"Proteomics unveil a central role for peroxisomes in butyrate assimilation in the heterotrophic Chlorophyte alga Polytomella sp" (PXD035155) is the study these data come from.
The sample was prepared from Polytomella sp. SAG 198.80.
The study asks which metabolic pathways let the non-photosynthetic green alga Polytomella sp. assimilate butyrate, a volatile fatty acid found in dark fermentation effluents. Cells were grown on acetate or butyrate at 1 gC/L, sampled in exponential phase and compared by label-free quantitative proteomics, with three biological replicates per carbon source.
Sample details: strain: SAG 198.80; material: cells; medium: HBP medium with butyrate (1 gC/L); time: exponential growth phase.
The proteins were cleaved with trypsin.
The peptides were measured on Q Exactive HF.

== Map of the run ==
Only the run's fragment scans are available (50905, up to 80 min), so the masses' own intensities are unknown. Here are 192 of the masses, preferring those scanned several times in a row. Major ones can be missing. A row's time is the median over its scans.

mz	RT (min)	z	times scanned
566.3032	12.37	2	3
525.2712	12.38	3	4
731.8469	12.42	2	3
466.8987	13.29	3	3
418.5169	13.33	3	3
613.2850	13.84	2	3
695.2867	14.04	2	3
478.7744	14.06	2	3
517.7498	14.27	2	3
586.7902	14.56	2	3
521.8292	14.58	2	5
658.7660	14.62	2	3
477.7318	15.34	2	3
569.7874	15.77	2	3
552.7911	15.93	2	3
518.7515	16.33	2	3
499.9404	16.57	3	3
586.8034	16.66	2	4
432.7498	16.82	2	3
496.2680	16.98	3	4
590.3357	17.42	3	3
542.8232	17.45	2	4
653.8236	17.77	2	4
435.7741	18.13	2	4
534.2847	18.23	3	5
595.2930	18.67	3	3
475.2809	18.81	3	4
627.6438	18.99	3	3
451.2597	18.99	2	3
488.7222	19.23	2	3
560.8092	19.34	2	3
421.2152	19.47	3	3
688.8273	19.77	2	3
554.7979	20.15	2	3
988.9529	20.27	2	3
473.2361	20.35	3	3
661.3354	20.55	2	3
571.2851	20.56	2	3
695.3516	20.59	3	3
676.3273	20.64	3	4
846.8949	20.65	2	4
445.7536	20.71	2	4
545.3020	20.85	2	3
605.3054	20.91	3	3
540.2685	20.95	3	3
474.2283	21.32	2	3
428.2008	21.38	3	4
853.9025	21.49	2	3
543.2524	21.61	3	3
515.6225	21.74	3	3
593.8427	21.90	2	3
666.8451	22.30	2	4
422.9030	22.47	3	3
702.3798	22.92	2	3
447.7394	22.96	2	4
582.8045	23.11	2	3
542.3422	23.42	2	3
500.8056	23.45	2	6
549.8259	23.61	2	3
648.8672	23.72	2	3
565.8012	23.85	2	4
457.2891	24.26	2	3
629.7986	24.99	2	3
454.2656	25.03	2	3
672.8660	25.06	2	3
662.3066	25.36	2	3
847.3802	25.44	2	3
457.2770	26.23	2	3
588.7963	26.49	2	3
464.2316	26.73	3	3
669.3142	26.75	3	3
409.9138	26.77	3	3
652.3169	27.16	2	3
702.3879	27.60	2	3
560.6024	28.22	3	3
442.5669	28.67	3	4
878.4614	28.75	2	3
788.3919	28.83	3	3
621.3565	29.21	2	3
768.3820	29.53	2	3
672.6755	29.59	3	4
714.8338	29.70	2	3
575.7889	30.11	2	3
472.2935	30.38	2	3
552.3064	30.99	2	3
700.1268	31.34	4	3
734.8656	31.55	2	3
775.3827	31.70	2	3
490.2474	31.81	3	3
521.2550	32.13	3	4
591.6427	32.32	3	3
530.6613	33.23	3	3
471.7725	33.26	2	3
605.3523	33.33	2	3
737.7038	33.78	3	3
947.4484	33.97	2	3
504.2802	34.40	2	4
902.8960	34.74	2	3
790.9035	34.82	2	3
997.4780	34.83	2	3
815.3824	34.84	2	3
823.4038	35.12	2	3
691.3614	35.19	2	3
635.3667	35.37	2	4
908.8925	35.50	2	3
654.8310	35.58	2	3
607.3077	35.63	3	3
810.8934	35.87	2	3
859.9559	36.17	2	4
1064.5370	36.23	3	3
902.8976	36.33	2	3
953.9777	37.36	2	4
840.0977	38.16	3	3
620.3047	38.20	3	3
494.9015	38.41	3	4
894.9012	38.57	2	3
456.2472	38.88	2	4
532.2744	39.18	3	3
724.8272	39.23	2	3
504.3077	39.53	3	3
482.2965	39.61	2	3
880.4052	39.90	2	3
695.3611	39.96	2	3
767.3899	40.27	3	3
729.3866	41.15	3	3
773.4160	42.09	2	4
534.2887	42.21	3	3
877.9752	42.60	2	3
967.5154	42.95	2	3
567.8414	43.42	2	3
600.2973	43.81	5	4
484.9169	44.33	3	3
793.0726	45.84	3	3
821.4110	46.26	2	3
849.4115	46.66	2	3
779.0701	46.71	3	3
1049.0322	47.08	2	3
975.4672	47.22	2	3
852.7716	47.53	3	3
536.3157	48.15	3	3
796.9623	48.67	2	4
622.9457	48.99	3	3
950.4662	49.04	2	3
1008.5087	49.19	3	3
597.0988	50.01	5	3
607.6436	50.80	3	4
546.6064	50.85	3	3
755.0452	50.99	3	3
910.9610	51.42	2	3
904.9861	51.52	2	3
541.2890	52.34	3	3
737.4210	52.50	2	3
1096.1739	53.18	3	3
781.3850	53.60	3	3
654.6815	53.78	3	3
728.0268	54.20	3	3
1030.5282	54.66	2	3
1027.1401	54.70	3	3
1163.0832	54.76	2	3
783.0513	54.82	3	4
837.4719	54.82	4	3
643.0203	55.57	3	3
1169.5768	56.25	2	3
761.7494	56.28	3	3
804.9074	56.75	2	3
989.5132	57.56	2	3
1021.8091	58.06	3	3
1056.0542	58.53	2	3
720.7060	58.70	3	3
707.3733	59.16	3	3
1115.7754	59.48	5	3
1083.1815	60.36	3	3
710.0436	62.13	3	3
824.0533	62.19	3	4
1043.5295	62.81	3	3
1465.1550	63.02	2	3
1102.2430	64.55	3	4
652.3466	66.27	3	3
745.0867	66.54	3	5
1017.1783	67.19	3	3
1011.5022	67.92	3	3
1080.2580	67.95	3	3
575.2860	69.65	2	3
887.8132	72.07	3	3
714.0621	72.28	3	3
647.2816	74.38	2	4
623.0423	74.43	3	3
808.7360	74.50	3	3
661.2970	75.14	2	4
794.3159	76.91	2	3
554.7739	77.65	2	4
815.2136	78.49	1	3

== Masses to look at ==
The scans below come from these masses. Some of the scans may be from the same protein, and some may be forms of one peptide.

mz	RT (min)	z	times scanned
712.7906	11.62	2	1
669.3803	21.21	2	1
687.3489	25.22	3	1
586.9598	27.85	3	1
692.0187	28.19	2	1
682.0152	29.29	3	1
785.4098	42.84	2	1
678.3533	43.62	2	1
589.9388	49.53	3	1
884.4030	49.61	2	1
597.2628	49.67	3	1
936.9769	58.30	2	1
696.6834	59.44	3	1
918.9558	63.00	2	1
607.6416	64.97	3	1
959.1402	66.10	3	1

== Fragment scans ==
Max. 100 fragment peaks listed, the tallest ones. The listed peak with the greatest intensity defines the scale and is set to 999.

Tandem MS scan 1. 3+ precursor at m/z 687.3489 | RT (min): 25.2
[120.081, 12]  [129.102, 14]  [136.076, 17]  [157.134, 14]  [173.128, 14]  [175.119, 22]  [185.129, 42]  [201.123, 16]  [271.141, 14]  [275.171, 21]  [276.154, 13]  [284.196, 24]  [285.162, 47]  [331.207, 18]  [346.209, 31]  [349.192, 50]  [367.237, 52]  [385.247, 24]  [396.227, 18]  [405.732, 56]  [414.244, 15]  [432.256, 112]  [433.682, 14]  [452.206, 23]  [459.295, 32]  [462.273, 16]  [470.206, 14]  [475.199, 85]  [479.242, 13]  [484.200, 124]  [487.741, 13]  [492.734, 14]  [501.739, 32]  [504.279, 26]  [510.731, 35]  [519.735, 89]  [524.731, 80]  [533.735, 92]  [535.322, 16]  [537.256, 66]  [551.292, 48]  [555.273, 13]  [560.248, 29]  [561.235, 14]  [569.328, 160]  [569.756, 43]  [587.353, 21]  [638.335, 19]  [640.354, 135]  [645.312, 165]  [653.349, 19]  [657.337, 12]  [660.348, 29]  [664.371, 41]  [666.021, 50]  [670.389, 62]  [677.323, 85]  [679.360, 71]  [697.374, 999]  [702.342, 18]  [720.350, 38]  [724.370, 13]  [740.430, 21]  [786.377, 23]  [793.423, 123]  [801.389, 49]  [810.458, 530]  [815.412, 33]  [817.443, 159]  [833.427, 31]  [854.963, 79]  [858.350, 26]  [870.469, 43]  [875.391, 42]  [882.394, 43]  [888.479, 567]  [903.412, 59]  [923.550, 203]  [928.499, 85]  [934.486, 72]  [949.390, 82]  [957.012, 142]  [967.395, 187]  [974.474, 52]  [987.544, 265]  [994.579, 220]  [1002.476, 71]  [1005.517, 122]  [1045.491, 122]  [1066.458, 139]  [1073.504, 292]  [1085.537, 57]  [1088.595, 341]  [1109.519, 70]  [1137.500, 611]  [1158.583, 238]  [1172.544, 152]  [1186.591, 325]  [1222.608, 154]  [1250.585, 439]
Putative peptide: M(ox)GFNDRETVALIGAHTVGR
Match probability: 0.99
Peak assignments:
- 120.081: immonium F
- 157.134: int AL-CO
- 173.128: int TV-CO
- 175.119: y1
- 185.129: int AL
- 201.123: int TV
- 276.154: y5-H2O^2
- 284.196: int VAL
- 285.162: y5^2
- 331.207: y3
- 349.192: y7^2
- 385.247: int TVAL
- 405.732: y8^2
- 414.244: y4-H2O
- 432.256: y4
- 433.682: b7^2
- 462.273: y9^2
- 475.199: b8-H2O^2
- 484.200: b8^2
- 524.731: b9-H2O^2
- 533.735: b9^2
- 560.248: b10-H2O^2
- 638.335: y18^3
- 640.354: y6
- 666.021: p-CH4SO^3
- 679.360: y7-H2O
- 697.374: y7
- 702.342: b13-NH3^2
- 740.430: y14^2
- 793.423: y8-NH3
- 810.458: y8
- 854.963: y16^2
- 923.550: y9
- 928.499: y17^2
- 949.390: b8-H2O
- 957.012: y18^2
- 967.395: b8
- 994.579: y10
- 1066.458: b9
- 1073.504: b10-CH4SO
- 1137.500: b10
- 1186.591: b11-CH4SO
- 1250.585: b11

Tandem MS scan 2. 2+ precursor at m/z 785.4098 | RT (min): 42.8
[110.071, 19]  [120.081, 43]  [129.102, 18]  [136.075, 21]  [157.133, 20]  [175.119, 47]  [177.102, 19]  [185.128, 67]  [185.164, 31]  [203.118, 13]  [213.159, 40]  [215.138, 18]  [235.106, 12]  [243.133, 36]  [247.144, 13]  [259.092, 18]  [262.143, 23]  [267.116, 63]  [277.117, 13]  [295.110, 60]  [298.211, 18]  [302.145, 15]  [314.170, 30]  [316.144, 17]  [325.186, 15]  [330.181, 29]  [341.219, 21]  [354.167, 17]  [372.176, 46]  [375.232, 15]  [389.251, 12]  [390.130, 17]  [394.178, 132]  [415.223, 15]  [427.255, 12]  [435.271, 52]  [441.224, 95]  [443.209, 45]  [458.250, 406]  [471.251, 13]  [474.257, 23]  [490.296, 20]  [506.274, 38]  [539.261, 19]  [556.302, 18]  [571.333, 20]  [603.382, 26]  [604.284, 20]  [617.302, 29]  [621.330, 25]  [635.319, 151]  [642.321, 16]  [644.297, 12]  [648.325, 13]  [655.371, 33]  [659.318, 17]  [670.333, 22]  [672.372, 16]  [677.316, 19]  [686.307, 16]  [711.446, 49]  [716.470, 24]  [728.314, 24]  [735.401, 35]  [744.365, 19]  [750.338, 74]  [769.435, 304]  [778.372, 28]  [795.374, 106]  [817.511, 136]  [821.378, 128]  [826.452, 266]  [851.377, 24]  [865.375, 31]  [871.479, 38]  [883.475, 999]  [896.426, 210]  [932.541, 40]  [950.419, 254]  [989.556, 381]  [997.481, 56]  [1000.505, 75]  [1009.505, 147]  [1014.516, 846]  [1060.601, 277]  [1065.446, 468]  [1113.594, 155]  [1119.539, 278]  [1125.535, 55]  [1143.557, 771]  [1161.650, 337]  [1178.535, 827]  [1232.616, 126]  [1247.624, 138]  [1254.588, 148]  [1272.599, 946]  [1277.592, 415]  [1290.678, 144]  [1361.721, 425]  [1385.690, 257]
Putative peptide: IAIEEMGGPTIPWR
Match probability: 0.99
Peak assignments:
- 157.133: a2
- 175.119: y1
- 185.128: b2
- 215.138: int TI
- 243.133: int IE
- 259.092: int EE
- 298.211: b3
- 314.170: int AIE
- 354.167: int IEE-H2O
- 372.176: int IEE
- 390.130: int EEM
- 427.255: b4
- 441.224: y3-NH3
- 458.250: y3
- 556.302: b5
- 571.333: y4
- 744.365: b7
- 769.435: y6
- 826.452: y7
- 883.475: y8
- 997.481: y9-NH3
- 1014.516: y9
- 1143.557: y10
- 1254.588: y11-H2O
- 1272.599: y11
- 1385.690: y12
Apparently also in the isolation window: M(ox)FVLDEADEMLSR (2+, m/z 786.36): b2 295.110, y3 375.232, b3 394.178, y4 506.274, y5 635.319, y6 750.338, y7 821.378, y8 950.419, y9 1065.446, y10 1178.535

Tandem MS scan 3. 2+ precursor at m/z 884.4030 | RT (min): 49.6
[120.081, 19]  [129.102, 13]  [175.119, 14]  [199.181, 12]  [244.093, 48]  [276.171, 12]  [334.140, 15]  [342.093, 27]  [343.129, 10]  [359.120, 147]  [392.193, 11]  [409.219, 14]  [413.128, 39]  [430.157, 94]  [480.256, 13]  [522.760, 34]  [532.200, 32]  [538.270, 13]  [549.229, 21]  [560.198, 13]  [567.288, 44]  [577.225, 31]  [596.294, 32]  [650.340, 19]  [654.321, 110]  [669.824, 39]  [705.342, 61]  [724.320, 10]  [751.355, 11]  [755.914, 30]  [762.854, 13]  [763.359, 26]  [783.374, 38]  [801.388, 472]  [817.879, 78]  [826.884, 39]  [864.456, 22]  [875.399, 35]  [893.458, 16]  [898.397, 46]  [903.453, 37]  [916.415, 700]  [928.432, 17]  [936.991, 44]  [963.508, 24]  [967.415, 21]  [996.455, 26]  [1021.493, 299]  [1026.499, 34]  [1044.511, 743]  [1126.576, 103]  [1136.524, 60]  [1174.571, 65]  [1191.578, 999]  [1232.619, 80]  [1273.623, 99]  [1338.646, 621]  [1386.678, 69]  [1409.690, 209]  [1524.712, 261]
Putative peptide: DQDAFFKDFSSAFSR
Match probability: 0.99
Peak assignments:
- 120.081: immonium F
- 175.119: y1
- 244.093: b2
- 276.171: int FK
- 334.140: int DAF
- 342.093: b3-NH3
- 359.120: b3
- 392.193: y3-NH3
- 409.219: y3
- 413.128: b4-NH3
- 430.157: b4
- 480.256: y4
- 522.760: y9^2
- 549.229: b9-NH3^2
- 560.198: b5-NH3
- 567.288: y5
- 577.225: b5
- 596.294: y10^2
- 654.321: y6
- 669.824: y11^2
- 705.342: y12^2
- 762.854: y13^2
- 783.374: y7-H2O
- 801.388: y7
- 817.879: y14-H2O^2
- 826.884: y14^2
- 875.399: p-H2O^2
- 898.397: y8-H2O
- 916.415: y8
- 967.415: b8
- 1026.499: y9-H2O
- 1044.511: y9
- 1191.578: y10
- 1338.646: y11
- 1409.690: y12
- 1524.712: y13

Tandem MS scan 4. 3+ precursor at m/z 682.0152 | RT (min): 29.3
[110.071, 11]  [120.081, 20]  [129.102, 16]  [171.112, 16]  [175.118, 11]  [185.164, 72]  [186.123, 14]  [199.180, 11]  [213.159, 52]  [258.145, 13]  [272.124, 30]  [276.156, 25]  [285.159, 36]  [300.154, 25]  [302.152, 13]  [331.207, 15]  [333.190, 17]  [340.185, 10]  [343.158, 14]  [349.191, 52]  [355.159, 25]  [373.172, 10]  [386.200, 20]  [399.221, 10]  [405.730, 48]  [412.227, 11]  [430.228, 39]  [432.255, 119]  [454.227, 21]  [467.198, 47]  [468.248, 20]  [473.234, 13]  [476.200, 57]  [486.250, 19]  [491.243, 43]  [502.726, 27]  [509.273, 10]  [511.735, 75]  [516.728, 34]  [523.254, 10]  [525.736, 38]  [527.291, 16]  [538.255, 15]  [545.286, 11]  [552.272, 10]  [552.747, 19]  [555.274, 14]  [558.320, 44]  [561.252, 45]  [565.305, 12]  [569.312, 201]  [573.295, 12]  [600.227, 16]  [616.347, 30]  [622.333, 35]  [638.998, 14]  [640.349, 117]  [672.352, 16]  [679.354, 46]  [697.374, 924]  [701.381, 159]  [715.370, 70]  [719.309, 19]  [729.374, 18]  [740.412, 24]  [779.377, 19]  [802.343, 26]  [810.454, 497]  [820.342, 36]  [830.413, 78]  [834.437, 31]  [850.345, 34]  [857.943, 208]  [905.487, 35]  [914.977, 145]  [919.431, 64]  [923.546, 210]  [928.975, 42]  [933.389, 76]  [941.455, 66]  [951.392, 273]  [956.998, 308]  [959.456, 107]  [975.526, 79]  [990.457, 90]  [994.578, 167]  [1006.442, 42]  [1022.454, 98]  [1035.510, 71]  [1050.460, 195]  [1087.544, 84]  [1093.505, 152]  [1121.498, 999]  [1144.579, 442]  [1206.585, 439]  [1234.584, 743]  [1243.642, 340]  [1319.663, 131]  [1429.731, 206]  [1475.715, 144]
Compared with scan 1, this peptide measures about 16.00 Da lighter. The peaks in common include that scan's y6, y7, y7^2, y8, y8^2, y9, y10 and y18^2. Shifted by that mass, divided by the ion's charge: that scan's b8 to 951.392, b8^2 to 476.200, b9 to 1050.460, b9^2 to 525.736, b10 to 1121.498.
Putative peptide: MGFNDRETVALIGAHTVGR
Match probability: 0.99
Peak assignments:
- 110.071: immonium H
- 120.081: immonium F
- 171.112: int VA
- 175.118: y1
- 258.145: int TVG
- 276.156: y5-H2O^2
- 285.159: y5^2
- 331.207: y3
- 340.185: y7-H2O^2
- 349.191: y7^2
- 405.730: y8^2
- 432.255: y4
- 467.198: b8-H2O^2
- 476.200: b8^2
- 516.728: b9-H2O^2
- 525.736: b9^2
- 561.252: b10^2
- 569.312: y5
- 622.333: y6-H2O
- 640.349: y6
- 679.354: y7-H2O
- 697.374: y7
- 740.412: y14^2
- 810.454: y8
- 850.345: b7
- 923.546: y9
- 933.389: b8-H2O
- 951.392: b8
- 956.998: y18^2
- 994.578: y10
- 1050.460: b9
- 1093.505: a10
- 1121.498: b10
- 1206.585: a11
- 1234.584: b11
- 1475.715: b14

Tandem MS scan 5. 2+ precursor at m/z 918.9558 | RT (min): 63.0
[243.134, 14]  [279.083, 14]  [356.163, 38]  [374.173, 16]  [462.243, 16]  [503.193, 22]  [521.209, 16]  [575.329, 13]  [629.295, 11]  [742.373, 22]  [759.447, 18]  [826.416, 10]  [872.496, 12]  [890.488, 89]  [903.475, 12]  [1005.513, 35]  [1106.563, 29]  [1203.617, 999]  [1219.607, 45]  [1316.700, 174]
Putative peptide: ELMM(ox)LPTDMALLWTR
Match probability: 0.99
Peak assignments:
- 243.134: b2
- 279.083: int MM(ox)
- 356.163: b3-H2O
- 374.173: b3
- 462.243: y3
- 503.193: b4-H2O
- 521.209: b4
- 575.329: y4
- 629.295: int PTDMAL
- 759.447: y6
- 890.488: y7
- 1005.513: y8
- 1106.563: y9
- 1203.617: y10
- 1316.700: y11

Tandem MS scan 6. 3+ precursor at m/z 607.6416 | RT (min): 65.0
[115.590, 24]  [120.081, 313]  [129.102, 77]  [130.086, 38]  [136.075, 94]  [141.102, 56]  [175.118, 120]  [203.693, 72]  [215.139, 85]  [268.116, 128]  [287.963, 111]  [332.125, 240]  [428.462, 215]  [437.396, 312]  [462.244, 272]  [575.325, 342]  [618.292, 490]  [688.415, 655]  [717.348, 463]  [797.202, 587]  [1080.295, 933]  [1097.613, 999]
Putative peptide: ELMMLPTDMALLWTR
Match probability: 0.90
Peak assignments:
- 175.118: y1
- 215.139: a2
- 462.244: y3
- 575.325: y4
- 618.292: b5
- 688.415: y5

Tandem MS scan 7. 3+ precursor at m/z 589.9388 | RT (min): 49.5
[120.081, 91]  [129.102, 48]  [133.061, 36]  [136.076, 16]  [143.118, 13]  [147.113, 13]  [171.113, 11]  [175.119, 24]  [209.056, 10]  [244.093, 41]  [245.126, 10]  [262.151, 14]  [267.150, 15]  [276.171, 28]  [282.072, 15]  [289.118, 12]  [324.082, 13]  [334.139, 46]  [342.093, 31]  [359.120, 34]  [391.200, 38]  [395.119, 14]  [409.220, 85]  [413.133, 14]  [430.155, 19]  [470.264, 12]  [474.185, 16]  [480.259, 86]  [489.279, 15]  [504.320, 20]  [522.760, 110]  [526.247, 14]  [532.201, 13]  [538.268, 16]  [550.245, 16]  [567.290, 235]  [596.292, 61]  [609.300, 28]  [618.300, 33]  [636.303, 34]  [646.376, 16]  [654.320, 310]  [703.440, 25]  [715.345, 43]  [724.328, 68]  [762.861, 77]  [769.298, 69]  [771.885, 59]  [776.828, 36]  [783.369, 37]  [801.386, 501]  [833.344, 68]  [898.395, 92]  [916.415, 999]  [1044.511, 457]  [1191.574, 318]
The same neutral mass as scan 3, at another charge and at about the same time. Recurring here: that scan's y6, y7, y8, y9, y9^2, y10, y10^2 and y13^2.
Putative peptide: DQDAFFKDFSSAFSR
Match probability: 0.99
Peak assignments:
- 120.081: immonium F
- 175.119: y1
- 244.093: b2
- 245.126: y2-NH3
- 262.151: y2
- 276.171: int FK
- 334.139: int DAF
- 342.093: b3-NH3
- 359.120: b3
- 391.200: int FKD
- 409.220: y3
- 413.133: b4-NH3
- 430.155: b4
- 480.259: y4
- 522.760: y9^2
- 538.268: int FFKD
- 567.290: y5
- 596.292: y10^2
- 636.303: y6-H2O
- 654.320: y6
- 762.861: y13^2
- 801.386: y7
- 916.415: y8
- 1044.511: y9
- 1191.574: y10

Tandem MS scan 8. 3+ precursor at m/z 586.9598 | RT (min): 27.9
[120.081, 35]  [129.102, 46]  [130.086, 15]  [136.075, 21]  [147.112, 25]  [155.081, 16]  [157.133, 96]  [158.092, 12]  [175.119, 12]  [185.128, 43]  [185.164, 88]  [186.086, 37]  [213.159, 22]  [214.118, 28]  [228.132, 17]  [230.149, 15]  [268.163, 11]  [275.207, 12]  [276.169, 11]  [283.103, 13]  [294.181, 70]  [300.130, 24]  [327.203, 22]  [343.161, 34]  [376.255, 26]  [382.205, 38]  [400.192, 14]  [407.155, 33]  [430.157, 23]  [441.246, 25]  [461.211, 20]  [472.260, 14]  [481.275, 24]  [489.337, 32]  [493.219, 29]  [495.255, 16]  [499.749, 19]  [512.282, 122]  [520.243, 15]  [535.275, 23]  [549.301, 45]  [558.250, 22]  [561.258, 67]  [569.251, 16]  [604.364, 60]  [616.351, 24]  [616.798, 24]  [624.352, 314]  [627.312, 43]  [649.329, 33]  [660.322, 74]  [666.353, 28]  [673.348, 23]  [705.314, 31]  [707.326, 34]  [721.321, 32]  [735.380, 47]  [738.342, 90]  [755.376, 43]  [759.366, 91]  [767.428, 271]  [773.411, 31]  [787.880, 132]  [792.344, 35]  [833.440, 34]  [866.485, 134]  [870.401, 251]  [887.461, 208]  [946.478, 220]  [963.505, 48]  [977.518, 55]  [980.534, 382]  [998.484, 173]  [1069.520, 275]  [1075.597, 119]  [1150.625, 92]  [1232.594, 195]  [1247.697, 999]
Putative peptide: AIVNEYAKDQDAFFK
Match probability: 0.99
Peak assignments:
- 120.081: immonium F
- 129.102: y1-H2O
- 130.086: y1-NH3
- 136.075: immonium Y
- 147.112: y1
- 157.133: a2
- 185.128: b2
- 276.169: y2-H2O
- 294.181: y2
- 343.161: int VNE
- 407.155: int NEY
- 430.157: int DQDA
- 441.246: y3
- 495.255: y4-NH3
- 499.749: y8^2
- 512.282: y4
- 535.275: y9^2
- 616.798: y10^2
- 627.312: y5
- 738.342: y12^2
- 755.376: y6
- 787.880: y13^2
- 870.401: y7
- 998.484: y8
- 1069.520: y9
- 1232.594: y10
Apparently also in the isolation window: VLNANPGINVYDITKK (3+, m/z 586.99): b2 213.159, y2 275.207, b3 327.203, y3 376.255, y4 489.337, y5 604.364, b7 666.353, y6 767.428, y8 980.534, y11 1247.697

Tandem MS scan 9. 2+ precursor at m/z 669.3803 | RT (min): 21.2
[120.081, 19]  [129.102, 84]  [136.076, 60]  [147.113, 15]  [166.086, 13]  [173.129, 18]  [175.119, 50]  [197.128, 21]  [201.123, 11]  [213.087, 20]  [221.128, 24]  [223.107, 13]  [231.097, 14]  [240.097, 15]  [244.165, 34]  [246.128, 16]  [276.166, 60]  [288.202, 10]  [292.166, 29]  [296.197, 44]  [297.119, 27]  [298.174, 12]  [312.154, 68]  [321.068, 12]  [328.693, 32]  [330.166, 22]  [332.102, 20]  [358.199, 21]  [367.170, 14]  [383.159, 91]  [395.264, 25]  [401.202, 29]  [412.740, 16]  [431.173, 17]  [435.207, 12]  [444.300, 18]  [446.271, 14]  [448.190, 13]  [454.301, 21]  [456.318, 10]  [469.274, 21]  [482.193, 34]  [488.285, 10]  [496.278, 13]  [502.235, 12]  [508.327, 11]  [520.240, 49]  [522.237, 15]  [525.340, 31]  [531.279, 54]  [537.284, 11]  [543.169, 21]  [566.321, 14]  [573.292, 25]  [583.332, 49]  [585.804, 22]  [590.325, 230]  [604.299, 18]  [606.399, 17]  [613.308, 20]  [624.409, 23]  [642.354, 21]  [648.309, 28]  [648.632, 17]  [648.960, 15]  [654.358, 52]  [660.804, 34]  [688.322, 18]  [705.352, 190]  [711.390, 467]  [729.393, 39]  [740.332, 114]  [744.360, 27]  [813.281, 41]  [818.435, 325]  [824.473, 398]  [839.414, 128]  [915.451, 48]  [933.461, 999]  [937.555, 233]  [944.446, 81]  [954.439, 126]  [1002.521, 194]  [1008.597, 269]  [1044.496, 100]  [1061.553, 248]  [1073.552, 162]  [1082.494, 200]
Putative peptide: no peptide assigned

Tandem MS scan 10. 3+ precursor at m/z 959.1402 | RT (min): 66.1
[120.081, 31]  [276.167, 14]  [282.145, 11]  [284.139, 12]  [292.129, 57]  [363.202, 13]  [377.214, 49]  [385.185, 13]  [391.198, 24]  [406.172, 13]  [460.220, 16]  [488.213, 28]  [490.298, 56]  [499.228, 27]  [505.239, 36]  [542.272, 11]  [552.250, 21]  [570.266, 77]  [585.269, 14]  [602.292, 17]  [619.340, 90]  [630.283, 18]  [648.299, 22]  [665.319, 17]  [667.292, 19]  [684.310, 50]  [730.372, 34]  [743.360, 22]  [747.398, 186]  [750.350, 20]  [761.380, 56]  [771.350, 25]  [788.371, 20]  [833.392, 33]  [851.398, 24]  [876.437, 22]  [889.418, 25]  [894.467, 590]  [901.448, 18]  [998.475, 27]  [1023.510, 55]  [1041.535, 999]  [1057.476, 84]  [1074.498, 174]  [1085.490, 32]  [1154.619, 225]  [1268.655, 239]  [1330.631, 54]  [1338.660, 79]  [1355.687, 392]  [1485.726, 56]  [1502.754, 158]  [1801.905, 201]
Putative peptide: SGFVNPWTNAPTTFSNLFFQELTTR
Match probability: 0.99
Peak assignments:
- 120.081: immonium F
- 276.167: y2
- 284.139: int PW
- 292.129: b3
- 363.202: a4
- 377.214: y3
- 385.185: int PWT
- 391.198: b4
- 488.213: b5-NH3
- 490.298: y4
- 499.228: int NPWT
- 505.239: b5
- 570.266: int PWTNA
- 585.269: b6-NH3
- 602.292: b6
- 619.340: y5
- 648.299: int PTTFSN
- 730.372: y6-NH3
- 747.398: y6
- 771.350: b7-NH3
- 788.371: b7
- 889.418: b8
- 894.467: y7
- 1041.535: y8
- 1057.476: b10-NH3
- 1074.498: b10
- 1154.619: y9
- 1268.655: y10
- 1338.660: y11-NH3
- 1355.687: y11
- 1485.726: y12-NH3
- 1502.754: y12
- 1801.905: y15

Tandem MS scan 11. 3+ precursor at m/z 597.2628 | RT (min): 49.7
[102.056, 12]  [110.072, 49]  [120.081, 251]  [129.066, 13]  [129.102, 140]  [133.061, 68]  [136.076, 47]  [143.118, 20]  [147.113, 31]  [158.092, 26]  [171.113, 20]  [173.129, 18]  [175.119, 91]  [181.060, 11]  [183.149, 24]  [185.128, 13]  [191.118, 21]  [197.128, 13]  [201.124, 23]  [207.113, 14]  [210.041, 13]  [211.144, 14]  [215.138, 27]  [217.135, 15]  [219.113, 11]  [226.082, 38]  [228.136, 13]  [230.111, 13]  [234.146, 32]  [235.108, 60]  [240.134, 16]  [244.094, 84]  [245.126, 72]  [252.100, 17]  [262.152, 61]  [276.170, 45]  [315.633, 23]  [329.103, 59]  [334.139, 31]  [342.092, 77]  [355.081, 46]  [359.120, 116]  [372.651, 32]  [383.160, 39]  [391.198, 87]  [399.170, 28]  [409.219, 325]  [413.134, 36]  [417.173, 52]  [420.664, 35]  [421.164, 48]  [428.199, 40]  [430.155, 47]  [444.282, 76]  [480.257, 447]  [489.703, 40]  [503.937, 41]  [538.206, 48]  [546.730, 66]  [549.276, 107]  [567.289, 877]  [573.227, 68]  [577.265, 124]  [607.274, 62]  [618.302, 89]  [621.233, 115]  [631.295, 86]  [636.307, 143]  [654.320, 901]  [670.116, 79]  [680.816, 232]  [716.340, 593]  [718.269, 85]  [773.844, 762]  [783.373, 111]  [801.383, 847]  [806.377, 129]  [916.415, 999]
Compared with scan 7, this peptide measures about 21.97 Da heavier. Shared peaks include that scan's b4, y1, y2, y3, y4, y5, y6 and y7. Moved by the same mass, divided by the ion's charge: scan 7's y10^2 to 607.274, y13^2 to 773.844.
Putative peptide: DQDAFFKDFSSAFSR with a sodium ion in place of a proton (+21.982 Da); the site is not settled
Match probability: 0.90
Peak assignments:
- 120.081: immonium F
- 158.092: y1-NH3
- 175.119: y1
- 191.118: int AF-CO
- 207.113: int FS-CO
- 219.113: int AF
- 226.082: b2-H2O
- 235.108: int FS
- 244.094: b2
- 245.126: y2-NH3
- 262.152: y2
- 276.170: int FK
- 334.139: int DAF
- 342.092: b3-NH3
- 359.120: b3
- 409.219: y3
- 413.134: b4-NH3
- 430.155: b4
- 480.257: y4
- 549.276: y5-H2O
- 567.289: y5
- 607.274: y10^2
- 636.307: y6-H2O
- 654.320: y6
- 680.816: y11^2
- 716.340: y12^2
- 773.844: y13^2
- 783.373: y7-H2O
- 801.383: y7

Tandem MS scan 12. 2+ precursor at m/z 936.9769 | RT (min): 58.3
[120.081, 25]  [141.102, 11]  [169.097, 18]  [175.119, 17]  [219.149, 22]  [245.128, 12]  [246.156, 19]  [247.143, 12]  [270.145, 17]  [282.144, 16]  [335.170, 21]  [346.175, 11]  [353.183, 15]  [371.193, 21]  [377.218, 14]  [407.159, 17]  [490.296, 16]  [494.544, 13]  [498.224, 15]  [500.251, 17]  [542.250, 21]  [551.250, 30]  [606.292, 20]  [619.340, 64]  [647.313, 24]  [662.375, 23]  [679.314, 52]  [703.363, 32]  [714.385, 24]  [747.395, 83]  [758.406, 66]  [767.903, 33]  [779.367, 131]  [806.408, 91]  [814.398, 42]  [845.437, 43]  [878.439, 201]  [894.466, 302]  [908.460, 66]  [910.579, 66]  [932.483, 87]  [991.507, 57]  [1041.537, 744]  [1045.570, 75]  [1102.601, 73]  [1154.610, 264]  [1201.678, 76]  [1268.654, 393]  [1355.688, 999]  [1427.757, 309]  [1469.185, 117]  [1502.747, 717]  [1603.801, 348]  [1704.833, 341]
Relative to scan 10, the neutral mass is about 1002.46 Da lighter. Recurring here: that scan's y5, y6, y7, y8, y9, y10, y11 and y12.
Putative peptide: APTTFSNLFFQELTTR
Match probability: 0.99
Peak assignments:
- 120.081: immonium F
- 141.102: a2
- 169.097: b2
- 175.119: y1
- 270.145: b3
- 353.183: b4-H2O
- 371.193: b4
- 377.218: y3
- 490.296: y4
- 500.251: b5-H2O
- 619.340: y5
- 747.395: y6
- 814.398: b8-H2O
- 894.466: y7
- 1041.537: y8
- 1154.610: y9
- 1268.654: y10
- 1355.688: y11
- 1502.747: y12
- 1603.801: y13
- 1704.833: y14

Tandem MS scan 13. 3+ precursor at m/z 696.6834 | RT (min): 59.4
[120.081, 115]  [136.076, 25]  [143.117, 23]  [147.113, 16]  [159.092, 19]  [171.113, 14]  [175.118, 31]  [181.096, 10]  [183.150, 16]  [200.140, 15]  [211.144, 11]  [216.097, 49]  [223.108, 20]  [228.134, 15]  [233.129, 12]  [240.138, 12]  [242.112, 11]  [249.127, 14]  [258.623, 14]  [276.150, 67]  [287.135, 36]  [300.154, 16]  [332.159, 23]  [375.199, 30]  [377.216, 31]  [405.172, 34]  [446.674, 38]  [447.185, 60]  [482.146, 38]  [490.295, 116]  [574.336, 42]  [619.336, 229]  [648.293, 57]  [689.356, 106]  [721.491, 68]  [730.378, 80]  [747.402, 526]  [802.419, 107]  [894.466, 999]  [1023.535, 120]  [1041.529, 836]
Relative to scan 12, the neutral mass is about 215.09 Da heavier. Shared peaks include scan 12's y1, y3, y4, y5, y6, y7 and y8.
Putative peptide: TNAPTTFSNLFFQELTTR
Match probability: 0.99
Peak assignments:
- 120.081: immonium F
- 175.118: y1
- 200.140: int NL-CO
- 216.097: b2
- 228.134: int NL
- 287.135: b3
- 300.154: int PTT
- 375.199: int NLF
- 377.216: y3
- 490.295: y4
- 619.336: y5
- 648.293: int PTTFSN
- 730.378: y6-NH3
- 747.402: y6
- 802.419: y13^2
- 894.466: y7
- 1023.535: y8-H2O
- 1041.529: y8

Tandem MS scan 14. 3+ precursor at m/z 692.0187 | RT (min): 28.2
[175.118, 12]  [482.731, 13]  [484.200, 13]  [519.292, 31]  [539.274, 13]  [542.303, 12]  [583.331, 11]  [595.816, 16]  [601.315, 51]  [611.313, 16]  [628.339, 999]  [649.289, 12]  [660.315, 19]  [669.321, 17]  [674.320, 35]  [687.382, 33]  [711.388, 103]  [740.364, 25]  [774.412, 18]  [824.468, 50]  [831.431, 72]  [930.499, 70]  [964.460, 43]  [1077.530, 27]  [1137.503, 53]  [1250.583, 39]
Putative peptide: no confident match

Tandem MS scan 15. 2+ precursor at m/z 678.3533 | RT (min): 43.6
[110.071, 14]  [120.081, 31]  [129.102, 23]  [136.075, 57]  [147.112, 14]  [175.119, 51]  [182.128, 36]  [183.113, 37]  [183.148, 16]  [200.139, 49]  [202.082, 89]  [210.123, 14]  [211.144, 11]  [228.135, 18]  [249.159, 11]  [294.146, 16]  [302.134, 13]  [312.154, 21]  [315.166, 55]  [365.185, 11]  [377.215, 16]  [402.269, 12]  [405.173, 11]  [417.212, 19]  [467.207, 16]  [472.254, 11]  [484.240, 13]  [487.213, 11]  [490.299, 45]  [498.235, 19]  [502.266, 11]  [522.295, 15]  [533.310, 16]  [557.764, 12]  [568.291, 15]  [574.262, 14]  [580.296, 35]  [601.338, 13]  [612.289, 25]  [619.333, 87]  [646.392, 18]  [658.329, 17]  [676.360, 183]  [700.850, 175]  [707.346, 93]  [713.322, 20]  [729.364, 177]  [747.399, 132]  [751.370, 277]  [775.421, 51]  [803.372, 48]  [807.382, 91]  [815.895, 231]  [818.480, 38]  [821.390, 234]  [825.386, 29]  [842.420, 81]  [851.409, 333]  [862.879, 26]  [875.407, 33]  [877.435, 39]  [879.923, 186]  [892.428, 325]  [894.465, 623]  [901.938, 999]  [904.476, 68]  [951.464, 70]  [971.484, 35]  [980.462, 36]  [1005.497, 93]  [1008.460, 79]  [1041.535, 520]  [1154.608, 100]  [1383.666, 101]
Compared with scan 12, this peptide measures about 517.25 Da lighter. Recurring here: scan 12's y1, y3, y4, y6, y7, y8 and y9.
Putative peptide: SNLFFQELTTR
Match probability: 0.99
Peak assignments:
- 120.081: immonium F
- 175.119: y1
- 202.082: b2
- 315.166: b3
- 377.215: y3
- 405.173: int FQE
- 490.299: y4
- 747.399: y6
- 877.435: y7-NH3
- 894.465: y7
- 1041.535: y8
- 1154.608: y9

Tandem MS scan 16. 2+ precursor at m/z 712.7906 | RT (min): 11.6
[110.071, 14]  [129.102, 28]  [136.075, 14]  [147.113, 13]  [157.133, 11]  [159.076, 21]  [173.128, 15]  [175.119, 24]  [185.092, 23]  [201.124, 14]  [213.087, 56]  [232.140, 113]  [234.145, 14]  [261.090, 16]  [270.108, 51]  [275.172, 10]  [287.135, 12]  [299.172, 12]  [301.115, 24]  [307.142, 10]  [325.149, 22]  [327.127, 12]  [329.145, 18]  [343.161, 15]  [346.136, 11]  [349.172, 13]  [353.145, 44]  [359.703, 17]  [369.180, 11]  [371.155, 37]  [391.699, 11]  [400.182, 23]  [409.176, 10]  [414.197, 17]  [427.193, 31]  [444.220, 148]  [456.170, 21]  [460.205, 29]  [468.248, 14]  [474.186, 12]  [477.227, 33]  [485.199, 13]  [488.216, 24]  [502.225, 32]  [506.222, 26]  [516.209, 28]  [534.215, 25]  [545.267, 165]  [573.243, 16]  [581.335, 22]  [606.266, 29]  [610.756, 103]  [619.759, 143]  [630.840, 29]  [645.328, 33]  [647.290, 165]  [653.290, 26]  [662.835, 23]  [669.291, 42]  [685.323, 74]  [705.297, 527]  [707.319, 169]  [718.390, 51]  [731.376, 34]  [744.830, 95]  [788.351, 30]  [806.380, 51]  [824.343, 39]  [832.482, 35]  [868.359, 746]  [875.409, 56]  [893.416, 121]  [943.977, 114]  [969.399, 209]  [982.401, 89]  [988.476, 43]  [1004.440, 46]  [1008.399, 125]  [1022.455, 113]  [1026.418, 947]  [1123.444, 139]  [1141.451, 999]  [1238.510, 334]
Putative peptide: DAPDGTYC(cam)TPDGR
Match probability: 0.99
Peak assignments:
- 136.075: immonium Y
- 159.076: a2
- 175.119: y1
- 185.092: int PD-CO
- 213.087: int PD
- 232.140: y2
- 270.108: int PDG
- 371.155: int PDGT
- 427.193: y4-NH3
- 444.220: y4
- 456.170: b5
- 534.215: int PDGTY
- 545.267: y5
- 610.756: y11-H2O^2
- 619.759: y11^2
- 705.297: y6
- 868.359: y7
- 969.399: y8
- 1026.418: y9
- 1123.444: y10-H2O
- 1141.451: y10
- 1238.510: y11

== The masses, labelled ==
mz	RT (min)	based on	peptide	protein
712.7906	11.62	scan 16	DAPDGTYC(cam)TPDGR	Cytochrome c peroxidase, mitochondrial (A0A7S0V7B4)
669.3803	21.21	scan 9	unknown	-
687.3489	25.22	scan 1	M(ox)GFNDRETVALIGAHTVGR	Cytochrome c peroxidase, mitochondrial (A0A7S0V7B4)
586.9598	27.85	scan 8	AIVNEYAKDQDAFFK	Cytochrome c peroxidase, mitochondrial (A0A7S0V7B4)
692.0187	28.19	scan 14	unknown	-
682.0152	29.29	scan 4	MGFNDRETVALIGAHTVGR	Cytochrome c peroxidase, mitochondrial (A0A7S0V7B4)
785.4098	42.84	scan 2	IAIEEMGGPTIPWR	Cytochrome c peroxidase, mitochondrial (A0A7S0V7B4)
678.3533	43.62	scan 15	SNLFFQELTTR	Cytochrome c peroxidase, mitochondrial (A0A7S0V7B4)
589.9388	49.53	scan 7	DQDAFFKDFSSAFSR	Cytochrome c peroxidase, mitochondrial (A0A7S0V7B4)
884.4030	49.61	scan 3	DQDAFFKDFSSAFSR	Cytochrome c peroxidase, mitochondrial (A0A7S0V7B4)
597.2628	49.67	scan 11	DQDAFFKDFSSAFSR plus a sodium ion in place of a proton (+21.982 Da), site not determined	Cytochrome c peroxidase, mitochondrial (A0A7S0V7B4)
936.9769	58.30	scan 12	APTTFSNLFFQELTTR	Cytochrome c peroxidase, mitochondrial (A0A7S0V7B4)
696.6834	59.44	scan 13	TNAPTTFSNLFFQELTTR	Cytochrome c peroxidase, mitochondrial (A0A7S0V7B4)
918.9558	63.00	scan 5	ELMM(ox)LPTDMALLWTR	Cytochrome c peroxidase, mitochondrial (A0A7S0V7B4)
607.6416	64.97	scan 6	ELMMLPTDMALLWTR	Cytochrome c peroxidase, mitochondrial (A0A7S0V7B4)
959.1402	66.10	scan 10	SGFVNPWTNAPTTFSNLFFQELTTR	Cytochrome c peroxidase, mitochondrial (A0A7S0V7B4)

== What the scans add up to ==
- Scans 1, 2, 3, 4, 5, 6, 7, 8, 10, 11, 12, 13, 15 and 16: 10 peptides of Cytochrome c peroxidase, mitochondrial (PPAR00522_LOCUS15961, A0A7S0V7B4, Polytomella parva). These scans cover residues 201-214, 219-231, 249-267, 273-297, 316-330 and 334-356 of its 371 residues.